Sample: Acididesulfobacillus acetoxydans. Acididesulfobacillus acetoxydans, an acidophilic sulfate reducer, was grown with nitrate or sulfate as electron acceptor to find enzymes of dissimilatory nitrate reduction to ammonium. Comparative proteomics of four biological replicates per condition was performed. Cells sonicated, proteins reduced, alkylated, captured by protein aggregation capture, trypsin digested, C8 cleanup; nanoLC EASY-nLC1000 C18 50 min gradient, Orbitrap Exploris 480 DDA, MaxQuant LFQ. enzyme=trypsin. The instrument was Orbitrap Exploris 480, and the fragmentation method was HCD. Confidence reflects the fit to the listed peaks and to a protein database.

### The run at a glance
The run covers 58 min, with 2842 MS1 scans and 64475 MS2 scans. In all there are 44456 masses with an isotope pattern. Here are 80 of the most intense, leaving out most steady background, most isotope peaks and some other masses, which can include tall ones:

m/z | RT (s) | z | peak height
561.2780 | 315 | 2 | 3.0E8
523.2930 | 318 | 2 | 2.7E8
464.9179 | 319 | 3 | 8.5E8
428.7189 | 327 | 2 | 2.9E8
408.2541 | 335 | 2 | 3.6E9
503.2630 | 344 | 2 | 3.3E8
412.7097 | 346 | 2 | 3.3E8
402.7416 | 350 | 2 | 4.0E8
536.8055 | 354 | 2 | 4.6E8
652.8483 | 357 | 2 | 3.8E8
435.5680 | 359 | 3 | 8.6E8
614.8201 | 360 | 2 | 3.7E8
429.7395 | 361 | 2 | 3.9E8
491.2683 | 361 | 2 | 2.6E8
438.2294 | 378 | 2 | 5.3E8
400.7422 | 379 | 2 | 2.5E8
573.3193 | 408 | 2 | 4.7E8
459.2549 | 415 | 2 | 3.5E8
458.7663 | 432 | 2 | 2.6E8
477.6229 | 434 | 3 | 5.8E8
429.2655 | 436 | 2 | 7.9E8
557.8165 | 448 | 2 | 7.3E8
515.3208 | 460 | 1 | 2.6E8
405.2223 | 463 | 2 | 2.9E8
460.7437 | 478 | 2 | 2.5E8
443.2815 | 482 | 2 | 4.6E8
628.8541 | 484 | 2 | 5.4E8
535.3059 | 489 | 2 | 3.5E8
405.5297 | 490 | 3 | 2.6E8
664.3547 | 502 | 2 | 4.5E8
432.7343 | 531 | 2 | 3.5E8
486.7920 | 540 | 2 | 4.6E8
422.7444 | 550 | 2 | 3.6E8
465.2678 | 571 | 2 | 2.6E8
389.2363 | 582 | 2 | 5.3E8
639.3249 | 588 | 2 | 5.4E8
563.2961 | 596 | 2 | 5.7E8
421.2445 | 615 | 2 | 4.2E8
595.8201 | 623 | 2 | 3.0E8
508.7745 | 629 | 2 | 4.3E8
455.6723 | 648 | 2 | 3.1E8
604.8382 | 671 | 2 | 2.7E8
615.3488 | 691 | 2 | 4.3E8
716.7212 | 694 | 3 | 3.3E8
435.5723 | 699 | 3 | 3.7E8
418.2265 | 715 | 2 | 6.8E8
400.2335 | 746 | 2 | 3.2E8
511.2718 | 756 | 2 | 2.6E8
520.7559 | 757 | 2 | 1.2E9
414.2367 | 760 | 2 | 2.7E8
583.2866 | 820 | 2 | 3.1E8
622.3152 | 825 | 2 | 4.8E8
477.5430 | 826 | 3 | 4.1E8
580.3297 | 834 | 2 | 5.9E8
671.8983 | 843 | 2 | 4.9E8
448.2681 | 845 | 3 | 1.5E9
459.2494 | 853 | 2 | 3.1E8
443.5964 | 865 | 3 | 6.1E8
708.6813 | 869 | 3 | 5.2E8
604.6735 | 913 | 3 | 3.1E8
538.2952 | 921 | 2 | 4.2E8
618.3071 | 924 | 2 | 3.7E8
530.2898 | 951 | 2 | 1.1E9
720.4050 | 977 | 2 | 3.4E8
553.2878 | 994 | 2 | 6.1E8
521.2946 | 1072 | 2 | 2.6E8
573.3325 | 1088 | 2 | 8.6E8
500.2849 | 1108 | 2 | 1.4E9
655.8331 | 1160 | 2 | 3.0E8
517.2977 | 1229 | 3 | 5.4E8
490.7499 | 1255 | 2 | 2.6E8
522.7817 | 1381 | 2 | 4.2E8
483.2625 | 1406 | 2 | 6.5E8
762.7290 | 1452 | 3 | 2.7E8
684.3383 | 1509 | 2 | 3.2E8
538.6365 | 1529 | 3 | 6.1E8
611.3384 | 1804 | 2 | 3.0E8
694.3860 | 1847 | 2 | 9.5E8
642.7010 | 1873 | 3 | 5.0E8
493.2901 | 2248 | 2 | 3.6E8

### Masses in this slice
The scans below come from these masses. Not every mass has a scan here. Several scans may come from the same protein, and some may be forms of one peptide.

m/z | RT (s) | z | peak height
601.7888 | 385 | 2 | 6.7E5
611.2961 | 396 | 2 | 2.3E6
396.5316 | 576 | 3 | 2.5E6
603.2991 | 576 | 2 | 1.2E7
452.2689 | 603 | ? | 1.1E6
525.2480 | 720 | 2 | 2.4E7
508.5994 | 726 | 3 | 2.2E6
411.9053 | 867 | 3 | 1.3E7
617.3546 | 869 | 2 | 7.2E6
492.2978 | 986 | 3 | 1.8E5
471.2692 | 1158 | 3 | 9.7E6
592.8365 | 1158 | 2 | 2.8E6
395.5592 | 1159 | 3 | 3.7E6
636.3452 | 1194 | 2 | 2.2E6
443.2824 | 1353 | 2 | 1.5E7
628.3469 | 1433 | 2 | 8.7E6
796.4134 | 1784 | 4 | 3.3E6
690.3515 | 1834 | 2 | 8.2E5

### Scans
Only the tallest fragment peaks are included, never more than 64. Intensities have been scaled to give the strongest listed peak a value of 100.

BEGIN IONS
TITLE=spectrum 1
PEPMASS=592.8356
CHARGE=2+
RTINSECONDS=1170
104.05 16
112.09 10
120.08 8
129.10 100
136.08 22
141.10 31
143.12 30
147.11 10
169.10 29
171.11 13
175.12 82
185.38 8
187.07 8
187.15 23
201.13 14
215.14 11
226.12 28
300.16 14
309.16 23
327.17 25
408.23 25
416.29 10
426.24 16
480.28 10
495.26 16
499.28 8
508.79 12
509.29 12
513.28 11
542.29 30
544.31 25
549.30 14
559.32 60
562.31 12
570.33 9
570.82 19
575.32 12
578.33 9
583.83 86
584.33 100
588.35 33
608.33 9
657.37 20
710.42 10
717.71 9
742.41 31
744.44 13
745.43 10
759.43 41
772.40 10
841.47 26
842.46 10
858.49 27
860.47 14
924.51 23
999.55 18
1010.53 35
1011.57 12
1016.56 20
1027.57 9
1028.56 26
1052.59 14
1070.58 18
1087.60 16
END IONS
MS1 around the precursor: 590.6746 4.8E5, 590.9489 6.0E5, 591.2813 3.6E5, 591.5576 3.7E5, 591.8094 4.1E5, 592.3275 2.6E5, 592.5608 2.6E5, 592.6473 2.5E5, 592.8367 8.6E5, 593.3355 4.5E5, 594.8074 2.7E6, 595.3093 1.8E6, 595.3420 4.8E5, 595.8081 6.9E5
Peptide: PAGTVSIPMRR
Confidence: 99%
Protein: Peptidase M42, domain 2 (DEACI_2553, A0A8S0VXG9)
Assigned peaks: 175.12: y1 +R | 559.32: y4 +PMR | 759.43: y6 +SI | 858.49: y7 +V | 480.28: y8++ +T | 1016.56: y9 +G | 508.79: y9++ | 1087.60: y10 +A | 544.31: y10++ | 169.10: b2 +PA | 226.12: b3 +G | 327.17: b4 +T | 513.28: b6 +VS | 1010.53: b10 | 542.29: y4-NH3 | 742.41: y6-NH3 | 841.47: y7-NH3 | 999.55: y9-NH3 | 1070.58: y10-NH3 | 309.16: b4-H2O | 408.23: b5-H2O | 495.26: b6-H2O | 608.33: b7-H2O | 141.10: a2 | 583.83: prec-H2O++ | 584.33: prec-NH3++ | 201.13: internal TV | 104.05: imm M | 112.09: imm R-NH3 | 509.29: y9++ iso1

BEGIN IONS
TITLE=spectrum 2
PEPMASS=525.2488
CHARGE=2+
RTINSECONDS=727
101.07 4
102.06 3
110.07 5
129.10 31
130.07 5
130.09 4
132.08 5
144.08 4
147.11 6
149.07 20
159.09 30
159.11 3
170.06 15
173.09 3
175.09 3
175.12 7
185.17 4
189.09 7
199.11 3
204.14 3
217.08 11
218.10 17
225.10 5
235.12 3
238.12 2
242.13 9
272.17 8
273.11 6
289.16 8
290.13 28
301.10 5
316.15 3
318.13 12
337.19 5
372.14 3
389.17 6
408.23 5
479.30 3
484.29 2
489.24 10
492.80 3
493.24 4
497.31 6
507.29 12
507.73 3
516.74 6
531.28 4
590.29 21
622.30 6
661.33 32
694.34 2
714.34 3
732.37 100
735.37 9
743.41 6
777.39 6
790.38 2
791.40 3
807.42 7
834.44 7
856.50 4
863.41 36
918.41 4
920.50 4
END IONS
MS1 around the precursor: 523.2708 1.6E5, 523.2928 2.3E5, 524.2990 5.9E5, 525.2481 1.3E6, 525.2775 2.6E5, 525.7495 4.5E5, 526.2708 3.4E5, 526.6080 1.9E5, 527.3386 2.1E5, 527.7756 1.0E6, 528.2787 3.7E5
Peptide: WMAATAENR
Confidence: 99%
Protein: Peptidase M42, domain 2 (DEACI_2553, A0A8S0VXG9)
Assigned peaks: 175.12: y1 +R | 289.16: y2 +N | 489.24: y4 +AE | 590.29: y5 +T | 661.33: y6 +A | 732.37: y7 +A | 863.41: y8 +M | 318.13: b2 +WM | 389.17: b3 +A | 290.13: a2 | 516.74: prec-NH3++ | 173.09: internal AT | 102.06: imm E | 159.09: imm W

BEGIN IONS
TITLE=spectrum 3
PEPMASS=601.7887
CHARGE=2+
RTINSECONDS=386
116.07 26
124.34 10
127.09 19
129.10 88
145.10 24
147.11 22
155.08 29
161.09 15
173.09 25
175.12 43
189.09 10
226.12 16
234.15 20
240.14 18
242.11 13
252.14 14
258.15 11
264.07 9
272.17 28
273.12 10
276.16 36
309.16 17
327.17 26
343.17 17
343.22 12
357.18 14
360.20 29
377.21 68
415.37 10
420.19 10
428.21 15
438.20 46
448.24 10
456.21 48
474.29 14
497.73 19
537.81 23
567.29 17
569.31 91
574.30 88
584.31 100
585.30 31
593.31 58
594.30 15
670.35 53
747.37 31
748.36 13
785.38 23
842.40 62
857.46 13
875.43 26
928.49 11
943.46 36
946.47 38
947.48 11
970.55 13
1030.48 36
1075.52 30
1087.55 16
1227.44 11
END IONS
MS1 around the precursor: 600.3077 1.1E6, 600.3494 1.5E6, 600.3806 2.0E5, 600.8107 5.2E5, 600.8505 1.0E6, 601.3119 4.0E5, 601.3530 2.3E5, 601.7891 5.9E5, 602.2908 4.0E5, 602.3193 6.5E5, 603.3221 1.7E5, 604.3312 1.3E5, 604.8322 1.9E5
Peptide: ATSTGDTPEAPR
Confidence: 99%
Protein: Peptidase M42, domain 2 (DEACI_2553, A0A8S0VXG9)
Assigned peaks: 175.12: y1 +R | 272.17: y2 +P | 343.22: y3 +A | 569.31: y5 +PE | 670.35: y6 +T | 785.38: y7 +D | 842.40: y8 +G | 943.46: y9 +T | 1030.48: y10 +S | 173.09: b2 +AT | 327.17: y6-NH3++ | 155.08: b2-H2O | 242.11: b3-H2O | 343.17: b4-H2O | 145.10: a2

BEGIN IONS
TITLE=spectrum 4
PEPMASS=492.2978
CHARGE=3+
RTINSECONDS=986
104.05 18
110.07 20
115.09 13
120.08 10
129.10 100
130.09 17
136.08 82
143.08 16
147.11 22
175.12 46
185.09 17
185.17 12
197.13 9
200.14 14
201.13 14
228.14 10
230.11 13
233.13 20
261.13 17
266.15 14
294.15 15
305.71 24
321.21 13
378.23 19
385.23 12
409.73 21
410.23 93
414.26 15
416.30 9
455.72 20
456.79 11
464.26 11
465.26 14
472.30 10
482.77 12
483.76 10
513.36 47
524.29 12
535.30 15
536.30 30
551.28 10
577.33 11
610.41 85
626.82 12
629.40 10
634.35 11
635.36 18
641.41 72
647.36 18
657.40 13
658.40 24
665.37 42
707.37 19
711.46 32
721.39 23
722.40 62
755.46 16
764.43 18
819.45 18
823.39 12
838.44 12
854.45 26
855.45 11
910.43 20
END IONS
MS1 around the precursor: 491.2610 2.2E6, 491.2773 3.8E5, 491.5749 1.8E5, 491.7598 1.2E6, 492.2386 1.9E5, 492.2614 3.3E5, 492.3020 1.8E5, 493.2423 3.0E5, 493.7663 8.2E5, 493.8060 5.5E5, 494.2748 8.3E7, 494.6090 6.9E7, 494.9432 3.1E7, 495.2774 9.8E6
Peptide: VLDHSLVTPPRIK
Confidence: 99%
Protein: Peptidase M42, domain 2 (DEACI_2553, A0A8S0VXG9)
Assigned peaks: 147.11: y1 +K | 416.30: y3 +RI | 513.36: y4 +P | 610.41: y5 +P | 305.71: y5++ | 711.46: y6 +T | 465.26: b4 | 233.13: b4++ | 665.37: b6 +SL | 764.43: b7 +V | 129.10: y1-H2O | 130.09: y1-NH3 | 200.14: y3-NH3++ | 647.36: b6-H2O | 185.17: a2 | 110.07: imm H

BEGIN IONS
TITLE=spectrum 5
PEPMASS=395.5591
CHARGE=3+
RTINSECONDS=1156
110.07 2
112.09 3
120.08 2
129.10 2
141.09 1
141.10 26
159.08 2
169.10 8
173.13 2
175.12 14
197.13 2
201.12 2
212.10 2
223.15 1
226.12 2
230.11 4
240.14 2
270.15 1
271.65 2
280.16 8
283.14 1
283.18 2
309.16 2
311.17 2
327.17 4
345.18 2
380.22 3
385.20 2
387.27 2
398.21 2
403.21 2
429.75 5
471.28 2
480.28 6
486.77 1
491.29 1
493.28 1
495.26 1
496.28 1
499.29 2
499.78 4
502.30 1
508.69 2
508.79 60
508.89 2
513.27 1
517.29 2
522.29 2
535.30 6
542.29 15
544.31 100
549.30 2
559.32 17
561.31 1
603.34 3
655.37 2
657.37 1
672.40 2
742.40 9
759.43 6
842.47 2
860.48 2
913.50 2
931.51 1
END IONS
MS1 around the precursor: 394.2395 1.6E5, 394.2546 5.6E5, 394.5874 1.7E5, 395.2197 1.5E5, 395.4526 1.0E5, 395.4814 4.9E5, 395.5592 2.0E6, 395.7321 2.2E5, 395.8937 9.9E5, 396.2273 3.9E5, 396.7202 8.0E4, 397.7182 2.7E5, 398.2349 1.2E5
Same neutral mass as scan 1, in a different charge state and at about the same time. Shared peaks include that scan's b3, b4, y1, y4, y6, y8++, y9++ and y10++.
Peptide: PAGTVSIPMRR
Confidence: 99%
Protein: Peptidase M42, domain 2 (DEACI_2553, A0A8S0VXG9)
Assigned peaks: 175.12: y1 +R | 559.32: y4 +PMR | 280.16: y4++ | 672.40: y5 +I | 759.43: y6 +S | 380.22: y6++ | 429.75: y7++ +V | 480.28: y8++ +T | 508.79: y9++ +G | 544.31: y10++ +A | 169.10: b2 +PA | 226.12: b3 +G | 327.17: b4 +T | 542.29: y4-NH3 | 271.65: y4-NH3++ | 655.37: y5-NH3 | 742.40: y6-NH3 | 471.28: y8-H2O++ | 499.78: y9-H2O++ | 535.30: y10-H2O++ | 309.16: b4-H2O | 495.26: b6-H2O | 141.10: a2 | 159.08: internal GT | 173.13: internal TV-CO | 201.12: internal TV | 212.10: internal AGT-H2O | 230.11: internal AGT | 345.18: internal GTVS | 385.20: internal PMR | 112.09: imm R-NH3

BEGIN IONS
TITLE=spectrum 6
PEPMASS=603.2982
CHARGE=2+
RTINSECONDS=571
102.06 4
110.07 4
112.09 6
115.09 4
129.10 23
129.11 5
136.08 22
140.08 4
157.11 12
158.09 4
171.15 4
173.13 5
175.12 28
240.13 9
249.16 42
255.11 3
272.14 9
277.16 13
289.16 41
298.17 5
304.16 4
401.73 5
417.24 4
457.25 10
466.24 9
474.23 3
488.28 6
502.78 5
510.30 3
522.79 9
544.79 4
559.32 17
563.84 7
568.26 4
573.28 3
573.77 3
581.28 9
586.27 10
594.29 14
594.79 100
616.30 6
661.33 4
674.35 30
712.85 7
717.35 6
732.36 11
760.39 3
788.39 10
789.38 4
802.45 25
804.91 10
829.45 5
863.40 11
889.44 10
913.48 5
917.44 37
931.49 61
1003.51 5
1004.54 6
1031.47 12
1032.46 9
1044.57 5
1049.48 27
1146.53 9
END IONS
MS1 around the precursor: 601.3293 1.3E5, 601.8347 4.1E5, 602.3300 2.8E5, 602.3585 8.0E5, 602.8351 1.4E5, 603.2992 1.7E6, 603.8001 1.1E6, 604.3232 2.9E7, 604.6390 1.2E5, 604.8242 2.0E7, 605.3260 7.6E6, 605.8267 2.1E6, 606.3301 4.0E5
Against scan 2, the neutral mass is about 156.10 Da heavier. The peaks in common include that scan's y1, y2, y6, y7 and y8. Moved by the same mass: scan 2's b2 to 474.23 (b3 here).
Peptide: RWMAATAENR
Confidence: 99%
Protein: Peptidase M42, domain 2 (DEACI_2553, A0A8S0VXG9)
Assigned peaks: 175.12: y1 +R | 289.16: y2 +N | 661.33: y6 | 732.36: y7 +A | 863.40: y8 +M | 1049.48: y9 +W | 474.23: b3 +RWM | 616.30: b5 +AA | 717.35: b6 +T | 788.39: b7 +A | 917.44: b8 +E | 1031.47: b9 +N | 157.11: y1-H2O | 158.09: y1-NH3 | 272.14: y2-NH3 | 1032.46: y9-NH3 | 129.11: a1 | 760.39: a7 | 594.29: prec-H2O++ | 594.79: prec-NH3++ | 102.06: imm E | 112.09: imm R-NH3

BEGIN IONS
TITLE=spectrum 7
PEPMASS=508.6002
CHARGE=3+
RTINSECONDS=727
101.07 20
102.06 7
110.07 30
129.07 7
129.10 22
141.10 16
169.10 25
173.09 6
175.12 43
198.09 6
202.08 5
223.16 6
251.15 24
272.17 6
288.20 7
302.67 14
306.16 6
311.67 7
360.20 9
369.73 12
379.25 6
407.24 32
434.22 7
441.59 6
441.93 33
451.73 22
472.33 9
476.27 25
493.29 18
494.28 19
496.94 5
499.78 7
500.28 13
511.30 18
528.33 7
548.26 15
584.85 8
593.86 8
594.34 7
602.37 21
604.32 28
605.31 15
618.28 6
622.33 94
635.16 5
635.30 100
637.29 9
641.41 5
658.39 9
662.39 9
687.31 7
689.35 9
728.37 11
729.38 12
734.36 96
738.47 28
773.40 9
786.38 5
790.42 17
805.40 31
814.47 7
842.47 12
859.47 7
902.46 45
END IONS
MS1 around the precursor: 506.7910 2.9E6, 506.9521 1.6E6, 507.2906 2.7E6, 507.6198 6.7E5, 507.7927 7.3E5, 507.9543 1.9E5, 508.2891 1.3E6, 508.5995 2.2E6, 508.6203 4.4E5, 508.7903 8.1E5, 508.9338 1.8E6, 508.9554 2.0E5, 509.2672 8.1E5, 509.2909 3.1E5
Peptide: HLGVSQPAVSNQMR
Confidence: 99%
Protein: Transcription regulator HTH, LysR (DEACI_1906, A0A8S0WFQ0)
Assigned peaks: 175.12: y1 +R | 306.16: y2 +M | 434.22: y3 +Q | 548.26: y4 +N | 635.30: y5 +S | 734.36: y6 +V | 805.40: y7 +A | 902.46: y8 +P | 451.73: y8++ | 251.15: b2 +HL | 407.24: b4 +GV | 494.28: b5 +S | 622.33: b6 +Q | 311.67: b6++ | 360.20: b7++ +P | 790.42: b8 +A | 476.27: b5-H2O | 604.32: b6-H2O | 605.31: b6-NH3 | 302.67: b6-H2O++ | 773.40: b8-NH3 | 223.16: a2 | 379.25: a4 | 594.34: a6 | 141.10: internal PA-CO | 169.10: internal PA | 202.08: internal SN | 101.07: imm Q | 110.07: imm H

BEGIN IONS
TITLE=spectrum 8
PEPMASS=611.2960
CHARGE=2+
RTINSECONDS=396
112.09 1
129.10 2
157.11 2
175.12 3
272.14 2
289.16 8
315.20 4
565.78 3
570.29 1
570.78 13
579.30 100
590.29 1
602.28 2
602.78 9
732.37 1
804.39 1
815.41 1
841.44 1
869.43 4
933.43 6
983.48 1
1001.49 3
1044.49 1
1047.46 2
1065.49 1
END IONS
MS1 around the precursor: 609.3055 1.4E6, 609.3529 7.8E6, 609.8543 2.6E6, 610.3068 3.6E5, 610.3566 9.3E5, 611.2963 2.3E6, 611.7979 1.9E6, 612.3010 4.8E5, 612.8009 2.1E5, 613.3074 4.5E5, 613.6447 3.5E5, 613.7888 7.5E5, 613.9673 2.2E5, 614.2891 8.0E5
Against scan 6, the neutral mass is about 16.00 Da heavier. Shared peaks include scan 6's y1, y2 and y7. Moved by the same mass: that scan's b7 to 804.39, b8 to 933.43, b9 to 1047.46, y9 to 1065.49.
Peptide: RWM(ox)AATAENR
Confidence: 99%
Protein: Peptidase M42, domain 2 (DEACI_2553, A0A8S0VXG9)
Assigned peaks: 175.12: y1 +R | 289.16: y2 +N | 590.29: y5 +TAE | 732.37: y7 +AA | 1065.49: y9 +WM(ox) | 804.39: b7 | 933.43: b8 +E | 1047.46: b9 +N | 157.11: y1-H2O | 272.14: y2-NH3 | 815.41: y8-CH4SO | 1001.49: y9-CH4SO | 869.43: b8-CH4SO | 983.48: b9-CH4SO | 315.20: a2 | 579.30: prec-CH4SO++ | 602.28: prec-H2O++ | 602.78: prec-NH3++ | 112.09: imm R-NH3

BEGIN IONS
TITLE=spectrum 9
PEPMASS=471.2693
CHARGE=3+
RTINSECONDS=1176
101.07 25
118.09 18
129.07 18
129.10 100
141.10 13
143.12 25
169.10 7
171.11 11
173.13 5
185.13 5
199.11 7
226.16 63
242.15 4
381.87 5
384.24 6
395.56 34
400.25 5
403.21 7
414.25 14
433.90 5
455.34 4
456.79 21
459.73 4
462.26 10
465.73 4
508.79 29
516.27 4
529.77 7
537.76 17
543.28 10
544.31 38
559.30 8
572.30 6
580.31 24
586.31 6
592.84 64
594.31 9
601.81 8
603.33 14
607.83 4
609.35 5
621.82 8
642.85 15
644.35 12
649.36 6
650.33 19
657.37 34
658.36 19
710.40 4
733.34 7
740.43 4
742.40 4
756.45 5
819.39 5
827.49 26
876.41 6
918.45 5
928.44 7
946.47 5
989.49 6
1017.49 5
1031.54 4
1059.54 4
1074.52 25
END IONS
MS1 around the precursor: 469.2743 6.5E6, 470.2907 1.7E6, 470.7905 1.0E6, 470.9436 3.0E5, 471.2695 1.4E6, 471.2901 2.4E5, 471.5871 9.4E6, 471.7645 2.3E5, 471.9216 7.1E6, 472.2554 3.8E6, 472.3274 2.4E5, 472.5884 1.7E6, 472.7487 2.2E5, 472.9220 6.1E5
Relative to scan 1, this peptide measures about 227.13 Da heavier. The two peak together, so the shorter may have broken off the longer in the ion source. Shared peaks include scan 1's y4, y9++ and y10++.
Peptide: GGIPAGTVSIPMRR
Confidence: 90%
Protein: Peptidase M42, domain 2 (DEACI_2553, A0A8S0VXG9)
Assigned peaks: 462.26: y3 +MRR | 559.30: y4 +P | 508.79: y9++ | 544.31: y10++ +A | 592.84: y11++ +P | 395.56: y11+++ | 742.40: y6-NH3

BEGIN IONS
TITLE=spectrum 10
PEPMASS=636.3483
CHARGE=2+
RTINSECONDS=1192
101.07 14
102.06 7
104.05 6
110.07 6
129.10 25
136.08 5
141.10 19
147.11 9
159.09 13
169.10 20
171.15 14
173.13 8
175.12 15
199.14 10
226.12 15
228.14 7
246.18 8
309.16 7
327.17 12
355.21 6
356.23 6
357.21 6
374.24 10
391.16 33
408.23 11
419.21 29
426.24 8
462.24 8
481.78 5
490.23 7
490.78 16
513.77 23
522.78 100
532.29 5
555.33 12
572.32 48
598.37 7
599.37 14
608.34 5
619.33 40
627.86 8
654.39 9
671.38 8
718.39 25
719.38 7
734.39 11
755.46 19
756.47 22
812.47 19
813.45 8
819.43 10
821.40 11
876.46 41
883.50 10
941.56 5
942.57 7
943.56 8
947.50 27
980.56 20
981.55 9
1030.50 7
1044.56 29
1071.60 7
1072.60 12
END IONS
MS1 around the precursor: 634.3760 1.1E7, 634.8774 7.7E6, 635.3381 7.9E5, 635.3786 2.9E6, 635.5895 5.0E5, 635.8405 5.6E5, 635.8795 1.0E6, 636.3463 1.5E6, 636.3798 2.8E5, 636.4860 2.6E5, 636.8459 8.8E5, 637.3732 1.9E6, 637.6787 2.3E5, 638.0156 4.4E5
Peptide: GGIPAGTVSIPM(ox)R
Confidence: 99%
Protein: Peptidase M42, domain 2 (DEACI_2553, A0A8S0VXG9)
Assigned peaks: 175.12: y1 +R | 419.21: y3 +PM(ox) | 532.29: y4 +I | 619.33: y5 +S | 718.39: y6 +V | 876.46: y8 +GT | 947.50: y9 +A | 1044.56: y10 +P | 522.78: y10++ | 228.14: b3 +GGI | 355.21: y3-CH4SO | 555.33: y5-CH4SO | 812.47: y8-CH4SO | 883.50: y9-CH4SO | 980.56: y10-CH4SO | 490.78: y10-CH4SO++ | 513.77: y10-H2O++ | 226.12: internal PAG | 327.17: internal PAGT | 426.24: internal PAGTV | 104.05: imm M

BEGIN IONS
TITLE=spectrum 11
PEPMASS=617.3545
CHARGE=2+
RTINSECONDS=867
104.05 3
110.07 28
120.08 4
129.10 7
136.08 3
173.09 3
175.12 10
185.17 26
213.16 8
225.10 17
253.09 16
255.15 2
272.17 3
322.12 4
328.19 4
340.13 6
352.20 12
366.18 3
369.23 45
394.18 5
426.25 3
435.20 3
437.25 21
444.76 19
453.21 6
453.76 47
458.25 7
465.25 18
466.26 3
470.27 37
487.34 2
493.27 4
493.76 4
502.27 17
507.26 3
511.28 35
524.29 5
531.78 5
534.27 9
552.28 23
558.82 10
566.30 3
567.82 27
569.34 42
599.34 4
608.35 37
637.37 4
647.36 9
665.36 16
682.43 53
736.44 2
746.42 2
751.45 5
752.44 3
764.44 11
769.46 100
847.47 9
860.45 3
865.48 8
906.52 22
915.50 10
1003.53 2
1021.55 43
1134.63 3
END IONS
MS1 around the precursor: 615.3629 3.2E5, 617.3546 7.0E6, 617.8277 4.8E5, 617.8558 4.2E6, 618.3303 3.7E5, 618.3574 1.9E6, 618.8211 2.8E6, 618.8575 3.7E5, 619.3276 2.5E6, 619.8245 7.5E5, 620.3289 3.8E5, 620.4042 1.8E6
Against scan 4, this peptide measures about 241.18 Da lighter. Recurring here: that scan's b4, b6 and b7. Shifted by that mass: that scan's y3 to 175.12 (y1 here), y4 to 272.17 (y2 here), y5 to 369.23 (y3 here), y6 to 470.27 (y4 here).
Peptide: VLDHSLVTPPR
Confidence: 99%
Protein: Peptidase M42, domain 2 (DEACI_2553, A0A8S0VXG9)
Assigned peaks: 175.12: y1 +R | 272.17: y2 +P | 369.23: y3 +P | 470.27: y4 +T | 569.34: y5 +V | 682.43: y6 +L | 769.46: y7 +S | 906.52: y8 +H | 453.76: y8++ | 1021.55: y9 +D | 511.28: y9++ | 1134.63: y10 +L | 567.82: y10++ | 213.16: b2 +VL | 328.19: b3 +D | 465.25: b4 +H | 552.28: b5 +S | 665.36: b6 +L | 764.44: b7 +V | 865.48: b8 +T | 255.15: y2-NH3 | 352.20: y3-NH3 | 751.45: y7-H2O | 444.76: y8-H2O++ | 1003.53: y9-H2O | 502.27: y9-H2O++ | 558.82: y10-H2O++ | 534.27: b5-H2O | 647.36: b6-H2O | 746.42: b7-H2O | 847.47: b8-H2O | 185.17: a2 | 437.25: a4 | 524.29: a5 | 637.37: a6 | 736.44: a7 | 608.35: prec-H2O++ | 225.10: internal HS | 253.09: internal DH | 322.12: internal DHS-H2O | 340.13: internal DHS | 366.18: internal LDH | 110.07: imm H

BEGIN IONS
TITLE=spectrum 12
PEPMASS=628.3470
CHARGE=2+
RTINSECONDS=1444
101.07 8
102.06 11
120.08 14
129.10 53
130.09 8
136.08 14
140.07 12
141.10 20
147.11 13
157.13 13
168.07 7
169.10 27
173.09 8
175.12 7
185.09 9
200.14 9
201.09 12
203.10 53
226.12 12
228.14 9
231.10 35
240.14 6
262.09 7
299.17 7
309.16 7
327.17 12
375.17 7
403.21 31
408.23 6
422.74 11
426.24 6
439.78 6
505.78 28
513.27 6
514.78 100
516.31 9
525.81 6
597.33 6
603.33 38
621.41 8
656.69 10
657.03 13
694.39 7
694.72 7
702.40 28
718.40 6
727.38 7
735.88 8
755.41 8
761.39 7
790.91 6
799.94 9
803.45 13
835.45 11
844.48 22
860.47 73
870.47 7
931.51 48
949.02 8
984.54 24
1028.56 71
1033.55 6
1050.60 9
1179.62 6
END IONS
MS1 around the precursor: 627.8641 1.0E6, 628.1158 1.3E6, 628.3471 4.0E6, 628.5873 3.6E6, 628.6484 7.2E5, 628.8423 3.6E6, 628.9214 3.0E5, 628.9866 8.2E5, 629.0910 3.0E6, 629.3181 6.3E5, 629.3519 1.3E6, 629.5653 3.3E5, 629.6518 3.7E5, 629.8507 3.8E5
Relative to scan 10, the neutral mass is about 16.00 Da lighter. Shared peaks include scan 10's b3 and y1. Moved by the same mass: scan 10's y3 to 403.21, y5 to 603.33, y6 to 702.40, y8 to 860.47, y9 to 931.51.
Peptide: GGIPAGTVSIPMR
Confidence: 99%
Protein: Peptidase M42, domain 2 (DEACI_2553, A0A8S0VXG9)
Assigned peaks: 175.12: y1 +R | 403.21: y3 +PM | 603.33: y5 +SI | 702.40: y6 +V | 803.45: y7 +T | 860.47: y8 +G | 931.51: y9 +A | 1028.56: y10 +P | 514.78: y10++ | 228.14: b3 +GGI | 505.78: y10-H2O++ | 200.14: a3 | 141.10: internal PA-CO | 169.10: internal PA | 226.12: internal PAG | 327.17: internal PAGT | 426.24: internal PAGTV | 513.27: internal PAGTVS

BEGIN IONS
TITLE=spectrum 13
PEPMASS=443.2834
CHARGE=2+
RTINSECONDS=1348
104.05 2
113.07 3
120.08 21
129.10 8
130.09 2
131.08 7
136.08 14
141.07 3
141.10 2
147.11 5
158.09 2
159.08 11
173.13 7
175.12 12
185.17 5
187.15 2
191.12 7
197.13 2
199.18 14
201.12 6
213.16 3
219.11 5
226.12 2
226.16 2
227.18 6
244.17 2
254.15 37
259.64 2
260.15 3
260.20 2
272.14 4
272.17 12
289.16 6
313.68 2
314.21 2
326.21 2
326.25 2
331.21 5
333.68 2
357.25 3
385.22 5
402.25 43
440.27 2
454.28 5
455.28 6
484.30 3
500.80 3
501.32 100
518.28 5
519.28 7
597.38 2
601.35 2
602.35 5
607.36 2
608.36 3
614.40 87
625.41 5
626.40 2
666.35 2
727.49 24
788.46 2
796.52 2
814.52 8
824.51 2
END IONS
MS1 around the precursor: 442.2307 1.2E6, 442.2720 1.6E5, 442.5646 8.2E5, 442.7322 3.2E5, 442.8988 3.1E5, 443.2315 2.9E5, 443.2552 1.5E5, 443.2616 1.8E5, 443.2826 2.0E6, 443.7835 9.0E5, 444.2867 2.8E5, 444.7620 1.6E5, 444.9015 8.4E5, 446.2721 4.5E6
Peptide: ASLLVLNR
Confidence: 99%
Protein: Ribosome-binding factor A (rbfA, A0A8S0XZP9)
Assigned peaks: 175.12: y1 +R | 289.16: y2 +N | 402.25: y3 +L | 501.32: y4 +V | 614.40: y5 +L | 727.49: y6 +L | 814.52: y7 +S | 159.08: b2 +AS | 158.09: y1-NH3 | 272.14: y2-NH3 | 385.22: y3-NH3 | 484.30: y4-NH3 | 597.38: y5-NH3 | 141.07: b2-H2O | 254.15: b3-H2O | 131.08: a2 | 244.17: a3 | 173.13: internal SL-CO | 185.17: internal LV-CO | 199.18: internal LL-CO | 201.12: internal SL | 213.16: internal LV | 227.18: internal LL | 314.21: internal SLL

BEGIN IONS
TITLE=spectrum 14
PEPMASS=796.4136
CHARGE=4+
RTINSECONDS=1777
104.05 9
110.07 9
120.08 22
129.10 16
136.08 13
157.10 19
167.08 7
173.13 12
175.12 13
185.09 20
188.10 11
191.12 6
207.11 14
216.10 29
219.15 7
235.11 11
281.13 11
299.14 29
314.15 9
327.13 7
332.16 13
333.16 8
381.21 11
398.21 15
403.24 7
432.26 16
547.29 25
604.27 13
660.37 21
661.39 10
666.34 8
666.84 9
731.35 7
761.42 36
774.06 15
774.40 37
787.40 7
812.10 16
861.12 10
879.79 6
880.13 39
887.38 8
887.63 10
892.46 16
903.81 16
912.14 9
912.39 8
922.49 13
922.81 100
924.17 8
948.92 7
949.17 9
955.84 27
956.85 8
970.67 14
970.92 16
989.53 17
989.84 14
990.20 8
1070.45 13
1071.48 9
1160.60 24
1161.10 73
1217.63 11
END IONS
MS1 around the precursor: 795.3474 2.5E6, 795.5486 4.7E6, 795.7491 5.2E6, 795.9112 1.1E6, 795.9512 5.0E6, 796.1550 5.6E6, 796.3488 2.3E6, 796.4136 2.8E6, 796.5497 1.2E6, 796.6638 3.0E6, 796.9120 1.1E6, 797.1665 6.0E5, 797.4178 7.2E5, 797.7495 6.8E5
Peptide: not identified

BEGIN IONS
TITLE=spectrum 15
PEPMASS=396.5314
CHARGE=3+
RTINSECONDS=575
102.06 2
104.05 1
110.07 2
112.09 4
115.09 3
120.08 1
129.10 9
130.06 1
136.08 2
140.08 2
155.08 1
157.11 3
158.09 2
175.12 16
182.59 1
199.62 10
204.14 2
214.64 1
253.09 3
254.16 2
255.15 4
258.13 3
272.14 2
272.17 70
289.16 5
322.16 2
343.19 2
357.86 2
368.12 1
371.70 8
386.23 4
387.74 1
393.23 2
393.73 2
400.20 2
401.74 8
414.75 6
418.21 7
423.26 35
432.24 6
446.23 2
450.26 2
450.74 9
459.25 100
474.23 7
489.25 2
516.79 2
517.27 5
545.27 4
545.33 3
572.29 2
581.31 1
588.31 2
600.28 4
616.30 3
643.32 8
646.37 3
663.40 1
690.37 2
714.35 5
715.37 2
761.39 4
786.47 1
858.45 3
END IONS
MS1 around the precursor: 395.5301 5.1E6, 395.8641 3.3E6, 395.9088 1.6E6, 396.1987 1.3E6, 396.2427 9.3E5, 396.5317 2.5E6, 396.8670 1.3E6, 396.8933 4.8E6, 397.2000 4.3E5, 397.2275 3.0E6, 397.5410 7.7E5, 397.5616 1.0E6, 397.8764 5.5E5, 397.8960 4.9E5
Against scan 6, the neutral mass is about 18.01 Da lighter. The peaks in common include scan 6's b3, b5, y1 and y2. Moved by the same mass: scan 6's y6 to 643.32, y7 to 714.35.
Peptide: RWMAAT(-h2o)AENR
Confidence: 90%
Protein: Peptidase M42, domain 2 (DEACI_2553, A0A8S0VXG9)
Assigned peaks: 175.12: y1 +R | 289.16: y2 +N | 418.21: y3 +E | 489.25: y4 +A | 572.29: y5 +T(-h2o) | 643.32: y6 +A | 322.16: y6++ | 714.35: y7 +A | 343.19: b2 +RW | 474.23: b3 +M | 545.27: b4 +A | 616.30: b5 +A | 157.11: y1-H2O | 158.09: y1-NH3 | 272.14: y2-NH3 | 400.20: y3-H2O | 446.23: a3 | 588.31: a5 | 102.06: imm E | 104.05: imm M | 112.09: imm R-NH3

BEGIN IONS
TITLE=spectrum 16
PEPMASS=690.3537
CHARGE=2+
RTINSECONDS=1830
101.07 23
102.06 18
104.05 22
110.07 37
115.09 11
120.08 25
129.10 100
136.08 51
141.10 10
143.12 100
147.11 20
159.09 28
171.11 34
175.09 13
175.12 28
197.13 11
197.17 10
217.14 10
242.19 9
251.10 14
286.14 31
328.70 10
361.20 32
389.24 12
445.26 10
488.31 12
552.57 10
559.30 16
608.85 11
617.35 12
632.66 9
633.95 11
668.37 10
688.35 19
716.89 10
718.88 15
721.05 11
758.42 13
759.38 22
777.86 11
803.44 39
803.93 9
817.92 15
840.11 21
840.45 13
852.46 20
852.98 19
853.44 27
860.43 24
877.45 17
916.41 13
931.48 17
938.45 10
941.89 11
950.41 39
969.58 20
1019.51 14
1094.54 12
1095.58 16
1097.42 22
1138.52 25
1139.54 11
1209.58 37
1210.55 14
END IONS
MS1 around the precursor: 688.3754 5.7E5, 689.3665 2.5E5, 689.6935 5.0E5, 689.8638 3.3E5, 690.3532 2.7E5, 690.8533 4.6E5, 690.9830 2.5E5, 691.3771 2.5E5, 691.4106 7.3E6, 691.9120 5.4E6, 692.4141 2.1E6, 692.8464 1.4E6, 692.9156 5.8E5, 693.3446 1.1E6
Peptide: GIDYQWEVLEK
Confidence: 99%
Protein: Peptidase M42, domain 2 (DEACI_2553, A0A8S0VXG9)
Assigned peaks: 147.11: y1 +K | 389.24: y3 +LE | 488.31: y4 +V | 617.35: y5 +E | 803.44: y6 +W | 931.48: y7 +Q | 1094.54: y8 +Y | 1209.58: y9 +D | 171.11: b2 +GI | 286.14: b3 +D | 129.10: y1-H2O | 143.12: a2 | 101.07: imm Q | 102.06: imm E | 136.08: imm Y | 159.09: imm W

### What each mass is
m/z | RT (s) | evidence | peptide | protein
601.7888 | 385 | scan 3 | ATSTGDTPEAPR | Peptidase M42, domain 2 (A0A8S0VXG9)
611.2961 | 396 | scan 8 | RWM(ox)AATAENR | Peptidase M42, domain 2 (A0A8S0VXG9)
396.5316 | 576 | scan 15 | RWMAAT(-h2o)AENR | Peptidase M42, domain 2 (A0A8S0VXG9)
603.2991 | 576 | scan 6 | RWMAATAENR | Peptidase M42, domain 2 (A0A8S0VXG9)
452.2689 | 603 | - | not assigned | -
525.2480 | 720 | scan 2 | WMAATAENR | Peptidase M42, domain 2 (A0A8S0VXG9)
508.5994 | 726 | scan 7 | HLGVSQPAVSNQMR | Transcription regulator HTH, LysR (A0A8S0WFQ0)
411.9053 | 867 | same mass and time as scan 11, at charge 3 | VLDHSLVTPPR | Peptidase M42, domain 2 (A0A8S0VXG9)
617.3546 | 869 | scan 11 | VLDHSLVTPPR | Peptidase M42, domain 2 (A0A8S0VXG9)
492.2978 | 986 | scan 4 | VLDHSLVTPPRIK | Peptidase M42, domain 2 (A0A8S0VXG9)
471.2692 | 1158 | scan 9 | GGIPAGTVSIPMRR | Peptidase M42, domain 2 (A0A8S0VXG9)
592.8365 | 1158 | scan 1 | PAGTVSIPMRR | Peptidase M42, domain 2 (A0A8S0VXG9)
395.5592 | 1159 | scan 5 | PAGTVSIPMRR | Peptidase M42, domain 2 (A0A8S0VXG9)
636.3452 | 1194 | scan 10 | GGIPAGTVSIPM(ox)R | Peptidase M42, domain 2 (A0A8S0VXG9)
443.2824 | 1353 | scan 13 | ASLLVLNR | rbfA
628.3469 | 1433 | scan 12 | GGIPAGTVSIPMR | Peptidase M42, domain 2 (A0A8S0VXG9)
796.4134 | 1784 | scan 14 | not assigned | -
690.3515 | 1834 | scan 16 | GIDYQWEVLEK | Peptidase M42, domain 2 (A0A8S0VXG9)

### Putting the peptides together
- Scans 1, 2, 3, 4, 5, 6, 8, 9, 10, 11, 12, 15 and 16: 9 peptides of Peptidase M42, domain 2 (DEACI_2553, A0A8S0VXG9). These scans cover residues 230-241, 254-287 and 300-313 of its 343 residues.